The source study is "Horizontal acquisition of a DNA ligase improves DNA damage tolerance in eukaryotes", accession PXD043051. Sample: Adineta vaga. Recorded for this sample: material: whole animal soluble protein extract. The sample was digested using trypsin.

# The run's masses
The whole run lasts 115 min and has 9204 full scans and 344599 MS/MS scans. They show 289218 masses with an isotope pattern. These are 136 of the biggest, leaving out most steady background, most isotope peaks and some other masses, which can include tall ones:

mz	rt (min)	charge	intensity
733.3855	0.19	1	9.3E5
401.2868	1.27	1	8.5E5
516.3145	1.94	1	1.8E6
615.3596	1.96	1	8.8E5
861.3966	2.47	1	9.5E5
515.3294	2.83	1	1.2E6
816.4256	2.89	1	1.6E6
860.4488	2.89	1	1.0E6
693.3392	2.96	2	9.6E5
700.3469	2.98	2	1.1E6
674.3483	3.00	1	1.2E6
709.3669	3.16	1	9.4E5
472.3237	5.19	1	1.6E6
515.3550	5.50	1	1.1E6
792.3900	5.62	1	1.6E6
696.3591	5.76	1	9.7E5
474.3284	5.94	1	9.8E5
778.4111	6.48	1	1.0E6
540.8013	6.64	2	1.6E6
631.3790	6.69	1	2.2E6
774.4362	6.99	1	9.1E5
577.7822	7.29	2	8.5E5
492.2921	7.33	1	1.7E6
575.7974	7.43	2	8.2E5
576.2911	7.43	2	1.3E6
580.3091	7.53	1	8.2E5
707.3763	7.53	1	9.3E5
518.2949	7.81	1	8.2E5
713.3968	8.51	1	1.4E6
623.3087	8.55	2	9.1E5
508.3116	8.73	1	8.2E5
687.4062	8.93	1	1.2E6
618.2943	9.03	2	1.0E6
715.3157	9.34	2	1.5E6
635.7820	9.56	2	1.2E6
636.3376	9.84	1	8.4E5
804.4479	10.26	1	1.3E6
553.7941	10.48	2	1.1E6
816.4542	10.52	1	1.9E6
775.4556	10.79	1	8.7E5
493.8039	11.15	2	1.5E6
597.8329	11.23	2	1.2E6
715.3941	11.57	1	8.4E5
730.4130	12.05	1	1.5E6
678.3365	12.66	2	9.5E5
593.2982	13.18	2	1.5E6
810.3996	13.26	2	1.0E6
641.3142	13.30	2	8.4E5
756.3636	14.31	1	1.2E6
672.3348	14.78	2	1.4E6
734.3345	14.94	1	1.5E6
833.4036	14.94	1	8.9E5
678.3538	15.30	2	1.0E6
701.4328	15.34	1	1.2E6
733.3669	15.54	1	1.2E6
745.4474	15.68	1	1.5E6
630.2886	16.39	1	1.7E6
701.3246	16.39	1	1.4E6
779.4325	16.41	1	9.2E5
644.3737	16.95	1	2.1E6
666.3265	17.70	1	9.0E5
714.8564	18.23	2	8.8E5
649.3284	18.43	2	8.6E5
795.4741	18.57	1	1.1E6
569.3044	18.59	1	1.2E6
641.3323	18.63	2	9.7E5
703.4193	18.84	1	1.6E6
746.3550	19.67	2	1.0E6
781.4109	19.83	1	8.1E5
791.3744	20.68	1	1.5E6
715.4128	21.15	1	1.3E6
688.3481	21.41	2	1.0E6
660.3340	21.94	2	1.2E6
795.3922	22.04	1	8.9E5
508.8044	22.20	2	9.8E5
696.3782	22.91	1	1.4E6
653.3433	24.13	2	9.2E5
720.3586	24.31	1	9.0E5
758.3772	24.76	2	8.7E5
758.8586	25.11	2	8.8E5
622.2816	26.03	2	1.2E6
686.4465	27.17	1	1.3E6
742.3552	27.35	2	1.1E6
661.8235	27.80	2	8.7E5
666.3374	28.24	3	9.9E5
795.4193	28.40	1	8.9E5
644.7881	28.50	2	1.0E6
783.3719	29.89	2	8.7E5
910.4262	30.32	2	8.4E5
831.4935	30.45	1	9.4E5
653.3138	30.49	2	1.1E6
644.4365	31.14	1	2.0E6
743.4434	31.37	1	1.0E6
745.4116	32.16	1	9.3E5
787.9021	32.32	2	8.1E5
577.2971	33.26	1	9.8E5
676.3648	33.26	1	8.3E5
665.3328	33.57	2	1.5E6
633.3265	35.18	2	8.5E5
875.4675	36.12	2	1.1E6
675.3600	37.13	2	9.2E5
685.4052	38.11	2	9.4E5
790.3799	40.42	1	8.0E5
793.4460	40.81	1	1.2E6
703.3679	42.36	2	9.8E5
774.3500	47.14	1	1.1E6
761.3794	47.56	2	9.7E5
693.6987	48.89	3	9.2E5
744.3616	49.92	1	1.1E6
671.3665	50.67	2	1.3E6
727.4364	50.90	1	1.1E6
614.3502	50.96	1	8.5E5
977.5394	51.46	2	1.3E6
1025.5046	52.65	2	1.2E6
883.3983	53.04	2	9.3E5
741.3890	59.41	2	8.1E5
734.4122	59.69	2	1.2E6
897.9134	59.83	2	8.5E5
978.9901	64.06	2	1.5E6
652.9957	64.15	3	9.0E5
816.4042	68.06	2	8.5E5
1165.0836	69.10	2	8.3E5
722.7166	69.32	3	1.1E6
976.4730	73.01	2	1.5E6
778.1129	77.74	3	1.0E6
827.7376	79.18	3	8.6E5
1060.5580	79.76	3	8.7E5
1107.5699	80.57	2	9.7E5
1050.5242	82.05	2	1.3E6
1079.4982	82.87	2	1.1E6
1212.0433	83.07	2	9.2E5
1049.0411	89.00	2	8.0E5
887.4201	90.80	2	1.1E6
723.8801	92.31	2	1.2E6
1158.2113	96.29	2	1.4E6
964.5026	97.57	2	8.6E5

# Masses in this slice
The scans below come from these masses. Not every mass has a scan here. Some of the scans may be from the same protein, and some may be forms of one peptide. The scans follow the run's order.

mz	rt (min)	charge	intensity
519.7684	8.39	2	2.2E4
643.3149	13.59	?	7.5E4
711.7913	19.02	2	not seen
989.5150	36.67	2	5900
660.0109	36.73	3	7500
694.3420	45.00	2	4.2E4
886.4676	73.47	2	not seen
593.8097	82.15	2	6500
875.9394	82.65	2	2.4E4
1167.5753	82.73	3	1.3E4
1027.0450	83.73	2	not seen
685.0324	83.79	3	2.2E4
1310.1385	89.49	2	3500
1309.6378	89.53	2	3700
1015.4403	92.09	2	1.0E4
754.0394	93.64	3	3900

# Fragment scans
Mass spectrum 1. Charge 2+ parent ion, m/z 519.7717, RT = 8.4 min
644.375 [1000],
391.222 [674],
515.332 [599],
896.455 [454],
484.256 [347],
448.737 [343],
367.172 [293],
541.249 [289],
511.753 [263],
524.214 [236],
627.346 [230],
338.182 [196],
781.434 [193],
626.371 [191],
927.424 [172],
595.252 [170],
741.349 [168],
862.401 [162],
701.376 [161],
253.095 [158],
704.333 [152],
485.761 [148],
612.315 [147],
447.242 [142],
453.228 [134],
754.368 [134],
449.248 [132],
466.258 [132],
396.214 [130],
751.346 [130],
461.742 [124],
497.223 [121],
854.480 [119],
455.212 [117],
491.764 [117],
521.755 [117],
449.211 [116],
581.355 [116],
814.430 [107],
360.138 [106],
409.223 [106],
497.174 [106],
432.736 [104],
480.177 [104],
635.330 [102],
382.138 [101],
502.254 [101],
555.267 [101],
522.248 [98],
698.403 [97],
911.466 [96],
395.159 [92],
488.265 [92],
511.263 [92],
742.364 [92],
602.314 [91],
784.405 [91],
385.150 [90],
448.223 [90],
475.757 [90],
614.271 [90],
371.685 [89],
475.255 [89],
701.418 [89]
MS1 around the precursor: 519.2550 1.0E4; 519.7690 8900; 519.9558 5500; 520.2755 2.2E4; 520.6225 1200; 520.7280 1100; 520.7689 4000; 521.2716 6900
Ranked matches:
- AADHENIIR | near certain
From: Protein kinase domain-containing protein (XAT740_LOCUS5187, A0A813VGK3, Adineta ricciae)
Peaks accounted for: 515.33 is y4; 644.38 is y5; 781.43 is y6; 391.22 is y6^2; 896.46 is y7; 448.74 is y7^2; 484.26 is y8^2; 524.21 is b5; 751.35 is b7; 626.37 is y5-H2O; 627.35 is y5-NH3; 475.26 is y8-H2O^2; 367.17 is b7-H2O^2; 511.26 is precursor-NH3^2; 253.10 is int. DH; 382.14 is int. DHE; 475.76 is y8-H2O^2+i

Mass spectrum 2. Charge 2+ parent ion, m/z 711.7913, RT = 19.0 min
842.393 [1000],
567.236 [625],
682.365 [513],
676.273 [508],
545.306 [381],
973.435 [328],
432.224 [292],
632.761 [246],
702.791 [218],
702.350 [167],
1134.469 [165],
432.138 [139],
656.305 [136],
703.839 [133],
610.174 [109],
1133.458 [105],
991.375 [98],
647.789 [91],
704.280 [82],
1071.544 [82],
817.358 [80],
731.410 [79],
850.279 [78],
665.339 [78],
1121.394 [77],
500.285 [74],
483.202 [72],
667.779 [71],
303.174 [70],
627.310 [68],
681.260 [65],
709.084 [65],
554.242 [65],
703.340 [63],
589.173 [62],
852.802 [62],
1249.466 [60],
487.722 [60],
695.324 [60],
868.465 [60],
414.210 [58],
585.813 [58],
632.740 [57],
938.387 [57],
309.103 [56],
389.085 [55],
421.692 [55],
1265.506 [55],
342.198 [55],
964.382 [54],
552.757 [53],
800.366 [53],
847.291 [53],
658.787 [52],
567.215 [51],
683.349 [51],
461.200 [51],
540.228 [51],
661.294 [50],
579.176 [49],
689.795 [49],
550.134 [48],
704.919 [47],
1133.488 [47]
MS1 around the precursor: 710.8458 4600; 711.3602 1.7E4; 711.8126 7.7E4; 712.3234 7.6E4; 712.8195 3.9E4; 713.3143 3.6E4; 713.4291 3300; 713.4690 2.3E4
Ranked matches:
- ASMC(cam)MC(cam)HLEQR | near certain
From: General transcription factor IIH subunit (VCS650_LOCUS11278, A0A814C1X7, Adineta steineri)
Peaks accounted for: 303.17 is y2; 432.22 is y3; 545.31 is y4; 682.37 is y5; 842.39 is y6; 973.44 is y7; 1133.46 is y8; 567.24 is y8^2; 632.76 is y9^2; 676.27 is y10^2; 991.38 is b8; 414.21 is y3-H2O; 665.34 is y5-NH3; 432.14 is b4-H2O; 702.79 is precursor-H2O^2; 540.23 is int. C(cam)HLE; 589.17 is int. C(cam)MC(cam)H

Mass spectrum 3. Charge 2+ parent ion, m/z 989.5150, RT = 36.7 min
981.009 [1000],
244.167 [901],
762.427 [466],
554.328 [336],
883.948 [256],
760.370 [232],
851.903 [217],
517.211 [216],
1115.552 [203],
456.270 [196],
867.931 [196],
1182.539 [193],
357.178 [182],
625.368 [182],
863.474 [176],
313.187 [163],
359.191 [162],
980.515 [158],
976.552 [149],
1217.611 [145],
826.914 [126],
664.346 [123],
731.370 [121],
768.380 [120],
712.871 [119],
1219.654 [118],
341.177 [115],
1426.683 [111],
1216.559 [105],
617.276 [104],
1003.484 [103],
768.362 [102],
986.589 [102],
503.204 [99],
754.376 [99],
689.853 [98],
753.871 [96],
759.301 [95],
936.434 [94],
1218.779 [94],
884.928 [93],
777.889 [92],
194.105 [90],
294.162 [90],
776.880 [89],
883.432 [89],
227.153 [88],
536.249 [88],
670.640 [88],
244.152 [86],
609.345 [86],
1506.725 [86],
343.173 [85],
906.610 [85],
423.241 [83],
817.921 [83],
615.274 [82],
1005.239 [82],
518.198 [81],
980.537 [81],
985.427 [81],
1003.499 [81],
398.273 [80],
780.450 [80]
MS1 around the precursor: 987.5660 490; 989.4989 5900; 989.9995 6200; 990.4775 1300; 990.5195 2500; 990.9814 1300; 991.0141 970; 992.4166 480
Ranked matches:
- VLNAQVHTINQC(cam)QIDPK | near certain
From: RRM domain-containing protein (VCS650_LOCUS28214, A0A815A0I3, Adineta steineri)
Peaks accounted for: 244.17 is y2; 359.19 is y3; 760.37 is y6; 1115.55 is y9; 883.43 is y15^2; 625.37 is b6; 762.43 is b7; 863.47 is b8; 976.55 is b9; 689.85 is b12^2; 1506.73 is b13; 753.87 is b13^2; 867.93 is b15^2; 341.18 is y3-H2O; 985.43 is y8-NH3; 423.24 is b8-H2O^2; 980.52 is precursor-H2O^2; 981.01 is precursor-NH3^2; 357.18 is int. QID; 517.21 is int. C(cam)QID; 754.38 is b13^2+i

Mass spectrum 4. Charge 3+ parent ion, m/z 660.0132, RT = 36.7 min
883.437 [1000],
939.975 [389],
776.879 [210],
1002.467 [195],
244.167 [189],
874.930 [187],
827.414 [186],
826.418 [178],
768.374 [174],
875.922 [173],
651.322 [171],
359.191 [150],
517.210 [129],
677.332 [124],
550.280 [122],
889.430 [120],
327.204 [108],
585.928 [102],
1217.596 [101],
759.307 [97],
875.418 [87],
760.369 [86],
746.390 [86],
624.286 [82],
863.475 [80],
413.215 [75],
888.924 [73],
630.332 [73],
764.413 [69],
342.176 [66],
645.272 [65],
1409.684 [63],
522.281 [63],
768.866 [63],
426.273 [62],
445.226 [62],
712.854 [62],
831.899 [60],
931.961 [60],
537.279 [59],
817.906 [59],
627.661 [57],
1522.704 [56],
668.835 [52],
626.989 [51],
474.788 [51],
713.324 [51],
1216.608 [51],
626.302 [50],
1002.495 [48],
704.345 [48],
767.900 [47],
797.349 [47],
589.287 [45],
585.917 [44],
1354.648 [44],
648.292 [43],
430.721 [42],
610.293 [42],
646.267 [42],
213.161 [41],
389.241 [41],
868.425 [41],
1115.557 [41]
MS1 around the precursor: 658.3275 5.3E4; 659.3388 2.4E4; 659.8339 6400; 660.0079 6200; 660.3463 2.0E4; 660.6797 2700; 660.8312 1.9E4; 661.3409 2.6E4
Same neutral mass as scan 3, in a different charge state and at about the same time. Shared peaks include scan 3's b8, y2, y3, y6, y9 and y15^2.
Ranked matches:
- VLNAQVHTINQC(cam)QIDPK | near certain
From: RRM domain-containing protein (VCS650_LOCUS28214, A0A815A0I3, Adineta steineri)
Peaks accounted for: 244.17 is y2; 359.19 is y3; 760.37 is y6; 1002.47 is y8; 1115.56 is y9; 1216.61 is y10; 677.33 is y11^2; 826.42 is y14^2; 883.44 is y15^2; 939.98 is y16^2; 626.99 is y16^3; 213.16 is b2; 327.20 is b3; 863.48 is b8; 817.91 is y14-NH3^2; 874.93 is y15-NH3^2; 413.22 is int. NAQV; 517.21 is int. C(cam)QID

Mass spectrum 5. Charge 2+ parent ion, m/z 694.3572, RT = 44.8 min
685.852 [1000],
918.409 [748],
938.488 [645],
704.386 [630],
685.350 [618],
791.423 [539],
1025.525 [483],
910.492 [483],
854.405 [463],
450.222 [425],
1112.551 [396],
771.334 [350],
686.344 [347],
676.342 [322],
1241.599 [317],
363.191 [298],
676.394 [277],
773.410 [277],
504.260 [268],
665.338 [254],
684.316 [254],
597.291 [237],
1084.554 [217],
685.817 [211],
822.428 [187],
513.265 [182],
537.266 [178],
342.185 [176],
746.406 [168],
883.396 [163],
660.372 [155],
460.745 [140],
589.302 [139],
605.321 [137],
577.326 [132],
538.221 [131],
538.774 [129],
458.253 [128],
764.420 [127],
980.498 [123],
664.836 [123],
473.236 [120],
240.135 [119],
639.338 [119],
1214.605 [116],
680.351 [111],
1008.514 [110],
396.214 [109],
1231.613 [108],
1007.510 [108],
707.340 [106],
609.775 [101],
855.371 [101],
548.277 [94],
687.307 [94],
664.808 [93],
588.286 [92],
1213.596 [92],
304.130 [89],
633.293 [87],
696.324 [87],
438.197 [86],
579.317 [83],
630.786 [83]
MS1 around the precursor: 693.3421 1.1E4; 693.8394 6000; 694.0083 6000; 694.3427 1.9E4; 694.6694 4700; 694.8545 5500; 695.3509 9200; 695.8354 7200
Ranked matches:
- RPFGFVSFSSEK | near certain
From: RRM domain-containing protein (VCS650_LOCUS28214, A0A815A0I3, Adineta steineri)
Peaks accounted for: 363.19 is y3; 450.22 is y4; 597.29 is y5; 684.32 is y6; 1231.61 is y11; 458.25 is b4; 605.32 is b5; 704.39 is b6; 791.42 is b7; 396.21 is b7^2; 938.49 is b8; 1025.53 is b9; 513.27 is b9^2; 1112.55 is b10; 1241.60 is b11; 1213.60 is y11-H2O; 773.41 is b7-H2O; 460.75 is b8-H2O^2; 1007.51 is b9-H2O; 504.26 is b9-H2O^2; 577.33 is a5; 676.39 is a6; 910.49 is a8; 1084.55 is a10; 685.35 is precursor-H2O^2; 685.85 is precursor-NH3^2; 1008.51 is b9-H2O+i; 1214.61 is y11-H2O+i

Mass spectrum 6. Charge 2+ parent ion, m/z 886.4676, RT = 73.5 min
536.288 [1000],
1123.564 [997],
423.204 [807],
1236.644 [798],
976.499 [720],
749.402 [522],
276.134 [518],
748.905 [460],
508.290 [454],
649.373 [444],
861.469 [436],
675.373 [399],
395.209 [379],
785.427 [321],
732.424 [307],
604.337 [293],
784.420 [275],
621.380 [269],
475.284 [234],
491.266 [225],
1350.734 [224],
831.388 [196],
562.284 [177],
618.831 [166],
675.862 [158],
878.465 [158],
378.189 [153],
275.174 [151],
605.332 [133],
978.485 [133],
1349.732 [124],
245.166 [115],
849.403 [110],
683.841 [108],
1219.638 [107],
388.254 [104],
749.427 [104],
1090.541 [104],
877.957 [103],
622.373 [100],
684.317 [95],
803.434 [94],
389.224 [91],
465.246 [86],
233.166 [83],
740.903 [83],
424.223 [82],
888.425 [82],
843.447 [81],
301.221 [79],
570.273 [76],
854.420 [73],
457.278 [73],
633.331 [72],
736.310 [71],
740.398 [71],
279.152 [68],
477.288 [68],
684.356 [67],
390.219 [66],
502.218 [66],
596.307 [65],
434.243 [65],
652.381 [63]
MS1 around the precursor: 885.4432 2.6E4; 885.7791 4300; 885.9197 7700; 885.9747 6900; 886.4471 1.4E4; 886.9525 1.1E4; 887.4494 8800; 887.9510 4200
Ranked matches:
- GFAFILFDEKESIQK | near certain
From: RRM domain-containing protein (VCS650_LOCUS28214, A0A815A0I3, Adineta steineri)
Peaks accounted for: 275.17 is y2; 388.25 is y3; 475.28 is y4; 604.34 is y5; 732.42 is y6; 861.47 is y7; 976.50 is y8; 1123.56 is y9; 562.28 is y9^2; 1236.64 is y10; 618.83 is y10^2; 1349.73 is y11; 675.37 is y11^2; 748.91 is y12^2; 784.42 is y13^2; 276.13 is b3; 423.20 is b4; 536.29 is b5; 649.37 is b6; 457.28 is y4-H2O; 843.45 is y7-H2O; 1219.64 is y10-NH3; 740.40 is y12-NH3^2; 683.84 is b12-H2O^2; 684.32 is b12-NH3^2; 395.21 is a4; 508.29 is a5; 621.38 is a6; 877.96 is precursor-NH3^2; 502.22 is int. DEKE; 740.90 is y12-NH3^2+i; 749.40 is y12^2+i; 878.47 is precursor-NH3^2+i

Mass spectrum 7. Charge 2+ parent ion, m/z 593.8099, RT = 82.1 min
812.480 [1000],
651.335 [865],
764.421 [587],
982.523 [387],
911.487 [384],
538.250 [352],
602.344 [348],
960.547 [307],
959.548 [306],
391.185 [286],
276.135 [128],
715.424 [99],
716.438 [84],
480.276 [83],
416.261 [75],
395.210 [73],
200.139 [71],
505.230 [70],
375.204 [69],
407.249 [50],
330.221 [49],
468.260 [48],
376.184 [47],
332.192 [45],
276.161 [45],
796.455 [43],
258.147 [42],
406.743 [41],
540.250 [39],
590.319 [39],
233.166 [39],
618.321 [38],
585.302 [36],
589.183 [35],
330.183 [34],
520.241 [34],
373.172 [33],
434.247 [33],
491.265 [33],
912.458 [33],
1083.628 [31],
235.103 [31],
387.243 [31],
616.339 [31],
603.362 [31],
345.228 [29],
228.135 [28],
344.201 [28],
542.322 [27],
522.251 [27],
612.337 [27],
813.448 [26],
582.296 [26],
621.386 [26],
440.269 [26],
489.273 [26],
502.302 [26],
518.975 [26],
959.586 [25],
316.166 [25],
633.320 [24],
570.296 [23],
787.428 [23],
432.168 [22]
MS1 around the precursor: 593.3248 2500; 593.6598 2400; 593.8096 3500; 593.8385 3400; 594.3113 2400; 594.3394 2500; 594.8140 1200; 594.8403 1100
Against scan 6, this peptide measures about 585.32 Da lighter. The peaks in common include that scan's b3. Moved by the same mass: that scan's y7 to 276.16 (y2 here), y8 to 391.19 (y3 here), y9 to 538.25 (y4 here), y10 to 651.34 (y5 here), y11 to 764.42 (y6 here).
Ranked matches:
- GFAFILFDEK | near certain
From: RRM domain-containing protein (VCS650_LOCUS28214, A0A815A0I3, Adineta steineri)
Peaks accounted for: 276.16 is y2; 391.19 is y3; 538.25 is y4; 651.34 is y5; 764.42 is y6; 911.49 is y7; 982.52 is y8; 276.14 is b3; 258.15 is y2-H2O; 373.17 is y3-H2O; 520.24 is y4-H2O; 633.32 is y5-H2O; 585.30 is precursor-NH3^2; 376.18 is int. LFD; 489.27 is int. ILFD; 505.23 is int. LFDE

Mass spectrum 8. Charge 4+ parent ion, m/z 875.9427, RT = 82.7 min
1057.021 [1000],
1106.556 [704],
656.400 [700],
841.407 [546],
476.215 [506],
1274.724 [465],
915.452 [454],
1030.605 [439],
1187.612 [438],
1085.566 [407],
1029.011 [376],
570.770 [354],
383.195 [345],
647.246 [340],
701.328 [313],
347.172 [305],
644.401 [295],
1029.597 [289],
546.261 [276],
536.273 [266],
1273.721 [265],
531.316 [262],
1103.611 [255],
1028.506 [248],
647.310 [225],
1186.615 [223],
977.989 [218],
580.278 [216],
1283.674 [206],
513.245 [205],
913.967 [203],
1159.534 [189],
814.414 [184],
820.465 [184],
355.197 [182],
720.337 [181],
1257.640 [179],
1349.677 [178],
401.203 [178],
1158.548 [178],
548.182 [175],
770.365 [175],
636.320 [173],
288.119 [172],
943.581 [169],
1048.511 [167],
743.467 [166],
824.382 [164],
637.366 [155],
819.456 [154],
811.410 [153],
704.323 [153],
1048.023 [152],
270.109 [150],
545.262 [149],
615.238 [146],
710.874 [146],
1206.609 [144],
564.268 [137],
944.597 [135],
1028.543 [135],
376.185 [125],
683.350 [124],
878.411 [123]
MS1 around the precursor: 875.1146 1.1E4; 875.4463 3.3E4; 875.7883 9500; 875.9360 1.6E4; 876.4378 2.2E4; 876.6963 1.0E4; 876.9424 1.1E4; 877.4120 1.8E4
Ranked matches: no peptide assigned

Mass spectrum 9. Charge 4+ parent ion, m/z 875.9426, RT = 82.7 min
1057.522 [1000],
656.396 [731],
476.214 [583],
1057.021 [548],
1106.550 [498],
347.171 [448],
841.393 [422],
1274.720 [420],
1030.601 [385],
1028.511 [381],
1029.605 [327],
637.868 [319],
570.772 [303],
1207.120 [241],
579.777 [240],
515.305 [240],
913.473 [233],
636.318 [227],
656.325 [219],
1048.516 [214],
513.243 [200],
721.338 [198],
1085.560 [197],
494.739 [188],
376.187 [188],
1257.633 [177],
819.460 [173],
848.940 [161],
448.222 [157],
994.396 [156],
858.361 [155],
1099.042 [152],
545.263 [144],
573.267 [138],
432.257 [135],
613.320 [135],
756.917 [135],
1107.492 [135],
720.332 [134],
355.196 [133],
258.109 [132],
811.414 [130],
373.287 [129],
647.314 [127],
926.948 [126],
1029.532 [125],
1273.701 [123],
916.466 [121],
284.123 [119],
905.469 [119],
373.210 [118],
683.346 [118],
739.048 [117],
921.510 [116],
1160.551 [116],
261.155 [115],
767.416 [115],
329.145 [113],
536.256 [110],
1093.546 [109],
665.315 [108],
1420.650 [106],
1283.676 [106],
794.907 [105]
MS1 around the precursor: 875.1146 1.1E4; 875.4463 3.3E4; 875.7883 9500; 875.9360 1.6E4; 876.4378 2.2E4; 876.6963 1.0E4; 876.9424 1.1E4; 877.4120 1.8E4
Ranked matches: no peptide assigned

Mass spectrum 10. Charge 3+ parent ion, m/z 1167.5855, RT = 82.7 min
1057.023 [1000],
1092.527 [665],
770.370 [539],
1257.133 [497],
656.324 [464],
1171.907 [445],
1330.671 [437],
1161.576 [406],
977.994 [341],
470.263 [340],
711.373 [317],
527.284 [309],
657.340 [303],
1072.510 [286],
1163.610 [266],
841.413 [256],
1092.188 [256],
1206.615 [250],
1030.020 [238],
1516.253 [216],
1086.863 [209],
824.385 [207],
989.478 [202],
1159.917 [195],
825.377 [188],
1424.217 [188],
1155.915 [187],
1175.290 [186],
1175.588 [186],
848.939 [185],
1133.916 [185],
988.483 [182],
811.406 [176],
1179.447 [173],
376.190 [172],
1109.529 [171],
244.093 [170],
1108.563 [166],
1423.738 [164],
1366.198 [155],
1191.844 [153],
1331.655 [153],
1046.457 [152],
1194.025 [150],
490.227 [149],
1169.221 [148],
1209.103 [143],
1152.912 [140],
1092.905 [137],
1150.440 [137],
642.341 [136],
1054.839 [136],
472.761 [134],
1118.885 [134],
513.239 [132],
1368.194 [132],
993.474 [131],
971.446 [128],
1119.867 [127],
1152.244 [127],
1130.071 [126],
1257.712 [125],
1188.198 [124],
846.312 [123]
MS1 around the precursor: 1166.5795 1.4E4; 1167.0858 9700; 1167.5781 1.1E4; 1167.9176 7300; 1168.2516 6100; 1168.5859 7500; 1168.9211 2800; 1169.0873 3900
Ranked matches: not identified

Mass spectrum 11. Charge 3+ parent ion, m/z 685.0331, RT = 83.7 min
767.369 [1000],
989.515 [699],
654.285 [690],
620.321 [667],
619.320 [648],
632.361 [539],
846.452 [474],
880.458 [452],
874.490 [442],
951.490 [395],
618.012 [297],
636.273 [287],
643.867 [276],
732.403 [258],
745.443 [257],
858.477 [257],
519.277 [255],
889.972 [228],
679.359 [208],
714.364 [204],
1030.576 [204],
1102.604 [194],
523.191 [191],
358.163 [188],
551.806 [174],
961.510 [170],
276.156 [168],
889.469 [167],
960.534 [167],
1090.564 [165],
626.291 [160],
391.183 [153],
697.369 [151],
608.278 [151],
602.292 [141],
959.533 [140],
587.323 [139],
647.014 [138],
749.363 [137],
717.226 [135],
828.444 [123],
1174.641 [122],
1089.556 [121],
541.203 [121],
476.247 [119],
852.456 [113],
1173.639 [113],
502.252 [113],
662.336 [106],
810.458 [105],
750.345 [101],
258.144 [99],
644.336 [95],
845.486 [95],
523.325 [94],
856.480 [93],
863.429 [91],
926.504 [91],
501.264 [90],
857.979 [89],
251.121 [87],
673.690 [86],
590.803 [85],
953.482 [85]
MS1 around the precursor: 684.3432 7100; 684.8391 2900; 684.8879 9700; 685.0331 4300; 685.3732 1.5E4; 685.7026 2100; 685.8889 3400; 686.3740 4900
Ranked matches:
- NSHDSLLLALDEILKDEK | near certain
From: BTB domain-containing protein (JYZ213_LOCUS25505, A0A819EMY9, Adineta steineri)
Peaks accounted for: 276.16 is y2; 391.18 is y3; 519.28 is y4; 632.36 is y5; 745.44 is y6; 874.49 is y7; 989.52 is y8; 1102.60 is y9; 551.81 is y9^2; 1173.64 is y10; 587.32 is y10^2; 643.87 is y11^2; 857.98 is y15^2; 926.50 is y16^2; 618.01 is y16^3; 541.20 is b5; 654.29 is b6; 767.37 is b7; 880.46 is b8; 951.49 is b9; 476.25 is b9^2; 889.47 is b16^2; 258.14 is y2-H2O; 501.26 is y4-H2O; 502.25 is y4-NH3; 856.48 is y7-H2O; 961.51 is y17-NH3^2; 523.19 is b5-H2O; 636.27 is b6-H2O; 749.36 is b7-H2O; 750.35 is b7-NH3; 863.43 is b8-NH3; 626.29 is a6; 852.46 is a8; 679.36 is precursor-NH3^3; 358.16 is int. LDE; 889.97 is b16^2+i; 1174.64 is y10+i
Probable co-eluting peptide: FMEDLIPEAFR (2+), giving 619.32 is y5; 732.40 is y6; 845.49 is y7; 1089.56 is y9

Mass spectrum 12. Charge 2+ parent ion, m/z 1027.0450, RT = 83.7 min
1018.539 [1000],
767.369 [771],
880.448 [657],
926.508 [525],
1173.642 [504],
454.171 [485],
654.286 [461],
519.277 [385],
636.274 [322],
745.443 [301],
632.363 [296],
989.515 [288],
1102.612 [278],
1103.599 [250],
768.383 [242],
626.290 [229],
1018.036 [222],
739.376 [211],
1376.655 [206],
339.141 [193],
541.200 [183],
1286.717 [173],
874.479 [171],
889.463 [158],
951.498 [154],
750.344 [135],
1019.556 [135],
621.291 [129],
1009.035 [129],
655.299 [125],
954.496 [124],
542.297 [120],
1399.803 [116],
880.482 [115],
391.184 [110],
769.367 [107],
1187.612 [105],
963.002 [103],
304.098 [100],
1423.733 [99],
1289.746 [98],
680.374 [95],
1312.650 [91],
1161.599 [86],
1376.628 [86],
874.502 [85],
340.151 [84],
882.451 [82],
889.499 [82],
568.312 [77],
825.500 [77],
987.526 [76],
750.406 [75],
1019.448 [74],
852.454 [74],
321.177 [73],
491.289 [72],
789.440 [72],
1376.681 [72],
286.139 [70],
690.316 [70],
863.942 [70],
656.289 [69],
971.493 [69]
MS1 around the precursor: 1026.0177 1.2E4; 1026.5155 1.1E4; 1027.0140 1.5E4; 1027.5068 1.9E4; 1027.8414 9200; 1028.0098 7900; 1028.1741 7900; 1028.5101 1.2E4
Same neutral mass as scan 11, in a different charge state and at about the same time. The peaks in common include that scan's y4, y5, y6, y7, y8, y9, y10 and y16^2.
Ranked matches:
- NSHDSLLLALDEILKDEK | near certain
From: BTB domain-containing protein (JYZ213_LOCUS25505, A0A819EMY9, Adineta steineri)
Peaks accounted for: 391.18 is y3; 519.28 is y4; 632.36 is y5; 745.44 is y6; 874.48 is y7; 989.52 is y8; 1102.61 is y9; 1173.64 is y10; 1286.72 is y11; 1399.80 is y12; 926.51 is y16^2; 339.14 is b3; 454.17 is b4; 541.20 is b5; 654.29 is b6; 767.37 is b7; 880.45 is b8; 951.50 is b9; 889.46 is b16^2; 971.49 is y8-H2O; 636.27 is b6-H2O; 750.34 is b7-NH3; 1161.60 is b11-H2O; 626.29 is a6; 739.38 is a7; 852.45 is a8; 1018.04 is precursor-H2O^2; 1018.54 is precursor-NH3^2

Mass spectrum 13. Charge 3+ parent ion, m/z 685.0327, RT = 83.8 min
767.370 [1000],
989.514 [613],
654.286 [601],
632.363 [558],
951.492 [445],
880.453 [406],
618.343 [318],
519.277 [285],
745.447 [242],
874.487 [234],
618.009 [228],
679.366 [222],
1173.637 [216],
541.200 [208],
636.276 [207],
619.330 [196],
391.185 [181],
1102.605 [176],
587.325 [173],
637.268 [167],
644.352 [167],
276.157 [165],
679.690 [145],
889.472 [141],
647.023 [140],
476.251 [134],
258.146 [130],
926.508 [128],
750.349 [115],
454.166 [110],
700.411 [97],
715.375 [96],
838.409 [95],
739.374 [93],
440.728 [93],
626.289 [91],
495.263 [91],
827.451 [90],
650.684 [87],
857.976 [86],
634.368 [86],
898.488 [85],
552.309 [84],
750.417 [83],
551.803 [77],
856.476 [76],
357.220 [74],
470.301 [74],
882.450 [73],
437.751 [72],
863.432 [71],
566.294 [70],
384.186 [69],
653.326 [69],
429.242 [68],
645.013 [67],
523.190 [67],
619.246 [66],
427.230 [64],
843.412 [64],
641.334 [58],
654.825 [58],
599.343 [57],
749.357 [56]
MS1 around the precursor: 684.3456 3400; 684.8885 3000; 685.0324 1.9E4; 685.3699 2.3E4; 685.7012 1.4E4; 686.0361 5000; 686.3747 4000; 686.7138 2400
Same neutral mass as scan 12, at another charge and at about the same time. Shared peaks include that scan's y4, y5, y6, y7, y8, y9, y10 and y16^2.
Ranked matches:
- NSHDSLLLALDEILKDEK | near certain
From: BTB domain-containing protein (JYZ213_LOCUS25505, A0A819EMY9, Adineta steineri)
Peaks accounted for: 276.16 is y2; 391.19 is y3; 519.28 is y4; 632.36 is y5; 745.45 is y6; 874.49 is y7; 437.75 is y7^2; 989.51 is y8; 495.26 is y8^2; 1102.61 is y9; 551.80 is y9^2; 1173.64 is y10; 587.33 is y10^2; 700.41 is y12^2; 857.98 is y15^2; 926.51 is y16^2; 618.01 is y16^3; 647.02 is y17^3; 454.17 is b4; 541.20 is b5; 654.29 is b6; 767.37 is b7; 384.19 is b7^2; 880.45 is b8; 440.73 is b8^2; 951.49 is b9; 476.25 is b9^2; 654.83 is b12^2; 889.47 is b16^2; 258.15 is y2-H2O; 856.48 is y7-H2O; 523.19 is b5-H2O; 636.28 is b6-H2O; 637.27 is b6-NH3; 749.36 is b7-H2O; 750.35 is b7-NH3; 863.43 is b8-NH3; 626.29 is a6; 739.37 is a7; 679.37 is precursor-NH3^3; 470.30 is int. ILKD; 552.31 is y9^2+i; 618.34 is y16^3+i

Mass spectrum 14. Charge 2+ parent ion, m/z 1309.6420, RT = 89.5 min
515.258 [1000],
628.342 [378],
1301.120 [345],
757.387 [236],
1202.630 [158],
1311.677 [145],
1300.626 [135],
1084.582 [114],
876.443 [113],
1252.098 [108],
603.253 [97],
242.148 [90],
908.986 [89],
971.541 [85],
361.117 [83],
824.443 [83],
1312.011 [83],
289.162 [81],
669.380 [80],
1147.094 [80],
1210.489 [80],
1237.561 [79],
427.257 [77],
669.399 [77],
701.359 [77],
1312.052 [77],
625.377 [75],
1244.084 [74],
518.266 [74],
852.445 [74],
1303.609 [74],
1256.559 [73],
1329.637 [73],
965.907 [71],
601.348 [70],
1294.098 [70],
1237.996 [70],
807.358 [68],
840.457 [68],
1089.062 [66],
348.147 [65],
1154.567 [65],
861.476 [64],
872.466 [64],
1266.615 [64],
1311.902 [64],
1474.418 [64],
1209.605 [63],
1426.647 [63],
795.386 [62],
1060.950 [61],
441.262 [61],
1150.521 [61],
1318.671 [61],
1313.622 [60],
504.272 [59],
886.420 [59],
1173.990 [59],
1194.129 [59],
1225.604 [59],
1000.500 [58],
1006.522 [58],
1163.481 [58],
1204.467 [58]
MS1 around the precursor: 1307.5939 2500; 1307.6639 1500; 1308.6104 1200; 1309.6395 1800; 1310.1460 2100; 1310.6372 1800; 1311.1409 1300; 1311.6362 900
Ranked matches:
- EALLIEYC(cam)NGGSLNN(deam)VLELPENR | likely
- EALLIEYC(cam)NGGSLN(deam)NVLELPENR | long shot
The doubt is over which residue is modified.
From: Protein kinase domain-containing protein (XAT740_LOCUS5187, A0A813VGK3, Adineta ricciae), if the peptide is right
Peaks accounted for (first sequence): 289.16 is y2; 515.26 is y4; 628.34 is y5; 757.39 is y6; 1084.58 is y9; 1311.68 is y11; 1209.61 is y21^2; 427.26 is b4; 669.38 is b6; 852.45 is y7-H2O; 1300.63 is precursor-H2O^2; 1301.12 is precursor-NH3^2

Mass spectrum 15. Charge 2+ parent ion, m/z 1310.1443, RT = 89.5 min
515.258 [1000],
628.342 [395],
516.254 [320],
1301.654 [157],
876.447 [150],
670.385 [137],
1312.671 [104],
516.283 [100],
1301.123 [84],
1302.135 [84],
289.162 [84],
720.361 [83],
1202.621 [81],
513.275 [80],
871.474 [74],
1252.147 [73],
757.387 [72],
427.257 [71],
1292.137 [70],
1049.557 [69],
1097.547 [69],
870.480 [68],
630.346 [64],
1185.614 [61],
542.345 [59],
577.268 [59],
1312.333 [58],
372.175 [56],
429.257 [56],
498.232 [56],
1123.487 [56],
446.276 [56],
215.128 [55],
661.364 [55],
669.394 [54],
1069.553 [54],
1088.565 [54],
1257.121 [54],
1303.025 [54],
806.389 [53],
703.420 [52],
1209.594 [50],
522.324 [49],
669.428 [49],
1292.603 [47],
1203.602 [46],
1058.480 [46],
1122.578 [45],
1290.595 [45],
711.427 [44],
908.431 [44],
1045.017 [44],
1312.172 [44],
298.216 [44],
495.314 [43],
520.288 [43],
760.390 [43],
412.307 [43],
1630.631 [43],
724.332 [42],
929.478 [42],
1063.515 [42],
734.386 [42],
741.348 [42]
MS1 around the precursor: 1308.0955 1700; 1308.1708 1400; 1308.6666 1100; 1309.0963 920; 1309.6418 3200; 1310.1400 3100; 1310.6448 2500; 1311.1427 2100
Ranked matches:
- EALLIEYC(cam)N(deam)GGSLNNVLELPENR at M+1 | toss-up
- EALLIEYC(cam)NGGSLNN(deam)VLELPENR at M+1 | long shot
- EALLIEYC(cam)NGGSLN(deam)NVLELPENR at M+1 | long shot
From: Protein kinase domain-containing protein (XAT740_LOCUS5187, A0A813VGK3, Adineta ricciae)
Peaks accounted for (first sequence): 289.16 is y2; 515.26 is y4; 628.34 is y5; 757.39 is y6; 870.48 is y7; 1209.59 is y21^2; 427.26 is b4; 498.23 is y4-NH3; 522.32 is b5-H2O; 1301.12 is precursor-NH3^2; 298.22 is int. ALL

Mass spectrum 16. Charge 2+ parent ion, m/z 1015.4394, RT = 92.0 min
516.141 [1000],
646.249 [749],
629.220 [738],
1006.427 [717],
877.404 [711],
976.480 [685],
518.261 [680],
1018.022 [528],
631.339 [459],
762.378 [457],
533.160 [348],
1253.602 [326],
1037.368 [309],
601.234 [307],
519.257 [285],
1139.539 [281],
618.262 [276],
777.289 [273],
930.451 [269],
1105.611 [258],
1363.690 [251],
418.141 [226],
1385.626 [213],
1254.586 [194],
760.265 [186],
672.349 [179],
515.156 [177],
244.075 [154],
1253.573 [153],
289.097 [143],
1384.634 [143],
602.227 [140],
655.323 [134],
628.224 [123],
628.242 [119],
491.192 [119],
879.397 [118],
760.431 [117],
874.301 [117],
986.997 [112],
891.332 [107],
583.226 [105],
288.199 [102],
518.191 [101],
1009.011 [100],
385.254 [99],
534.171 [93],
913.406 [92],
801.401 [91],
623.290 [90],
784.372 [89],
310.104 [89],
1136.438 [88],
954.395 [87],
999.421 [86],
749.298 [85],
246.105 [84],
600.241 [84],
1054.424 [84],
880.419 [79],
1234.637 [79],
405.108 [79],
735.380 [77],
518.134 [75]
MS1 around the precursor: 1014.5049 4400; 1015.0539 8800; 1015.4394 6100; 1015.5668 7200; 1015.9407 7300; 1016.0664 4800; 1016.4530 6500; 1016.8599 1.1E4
Ranked matches: no reliable match

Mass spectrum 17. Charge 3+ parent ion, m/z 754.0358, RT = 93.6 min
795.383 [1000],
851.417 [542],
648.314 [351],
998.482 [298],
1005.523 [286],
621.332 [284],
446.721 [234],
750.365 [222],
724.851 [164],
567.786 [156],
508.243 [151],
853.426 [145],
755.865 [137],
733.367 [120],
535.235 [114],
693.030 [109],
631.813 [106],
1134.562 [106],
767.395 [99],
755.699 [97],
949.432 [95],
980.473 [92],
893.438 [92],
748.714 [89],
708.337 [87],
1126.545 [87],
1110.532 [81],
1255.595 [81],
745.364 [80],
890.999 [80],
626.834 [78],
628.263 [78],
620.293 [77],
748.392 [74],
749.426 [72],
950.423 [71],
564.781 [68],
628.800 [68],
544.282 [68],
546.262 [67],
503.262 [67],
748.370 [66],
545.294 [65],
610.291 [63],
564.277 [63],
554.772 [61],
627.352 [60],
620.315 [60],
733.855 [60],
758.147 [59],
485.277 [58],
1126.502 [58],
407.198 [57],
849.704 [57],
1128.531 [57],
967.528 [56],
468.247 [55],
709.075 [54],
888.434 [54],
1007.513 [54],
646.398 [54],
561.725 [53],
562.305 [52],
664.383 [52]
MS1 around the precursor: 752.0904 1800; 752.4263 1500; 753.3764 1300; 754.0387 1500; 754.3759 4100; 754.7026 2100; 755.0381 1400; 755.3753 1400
Ranked matches:
- SYHFLFPIEQFIEESMDK | very likely
From: General transcription factor IIH subunit (VCS650_LOCUS11278, A0A814C1X7, Adineta steineri)
Peaks accounted for: 1126.50 is y9; 535.24 is b4; 648.31 is b5; 795.38 is b6; 446.72 is b7^2; 1005.52 is b8; 503.26 is b8^2; 1134.56 is b9; 567.79 is b9^2; 631.81 is b10^2; 620.32 is a5; 468.25 is int. PIEQ

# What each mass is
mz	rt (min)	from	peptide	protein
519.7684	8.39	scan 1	AADHENIIR	Protein kinase domain-containing protein (A0A813VGK3)
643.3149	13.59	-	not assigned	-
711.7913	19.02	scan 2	ASMC(cam)MC(cam)HLEQR	General transcription factor IIH subunit (A0A814C1X7)
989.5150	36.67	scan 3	VLNAQVHTINQC(cam)QIDPK	RRM domain-containing protein (A0A815A0I3)
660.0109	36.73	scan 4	VLNAQVHTINQC(cam)QIDPK	RRM domain-containing protein (A0A815A0I3)
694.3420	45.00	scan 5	RPFGFVSFSSEK	RRM domain-containing protein (A0A815A0I3)
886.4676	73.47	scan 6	GFAFILFDEKESIQK	RRM domain-containing protein (A0A815A0I3)
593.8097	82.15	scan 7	GFAFILFDEK	RRM domain-containing protein (A0A815A0I3)
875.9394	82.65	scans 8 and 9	not assigned	-
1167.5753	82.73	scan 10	not assigned	-
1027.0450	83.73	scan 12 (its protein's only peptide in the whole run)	NSHDSLLLALDEILKDEK	BTB domain-containing protein (A0A819EMY9) (rests on one peptide)
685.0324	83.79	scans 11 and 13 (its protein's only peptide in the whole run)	NSHDSLLLALDEILKDEK	BTB domain-containing protein (A0A819EMY9) (rests on one peptide)
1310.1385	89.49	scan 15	EALLIEYC(cam)N(deam)GGSLNNVLELPENR at M+1 (uncertain)	Protein kinase domain-containing protein (A0A813VGK3)
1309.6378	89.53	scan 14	EALLIEYC(cam)NGGSLNN(deam)VLELPENR (uncertain)	Protein kinase domain-containing protein (A0A813VGK3), if the peptide is right
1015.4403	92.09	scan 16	not assigned	-
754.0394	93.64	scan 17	SYHFLFPIEQFIEESMDK	General transcription factor IIH subunit (A0A814C1X7)

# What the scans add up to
- Scans 1 and 15: 2 peptides of Protein kinase domain-containing protein (XAT740_LOCUS5187, A0A813VGK3, Adineta ricciae). These scans cover residues 75-83 and 103-125 of its 870 residues. Scan 14 may belong here too.
- Scans 2 and 17: 2 peptides of General transcription factor IIH subunit (VCS650_LOCUS11278, A0A814C1X7, Adineta steineri). These scans cover residues 278-288 and 331-348 of its 404 residues.
- Scans 3, 4, 5, 6 and 7: 4 peptides of RRM domain-containing protein (VCS650_LOCUS28214, A0A815A0I3, Adineta steineri). These scans cover residues 109-118, 183-214 and 425-436 of its 750 residues.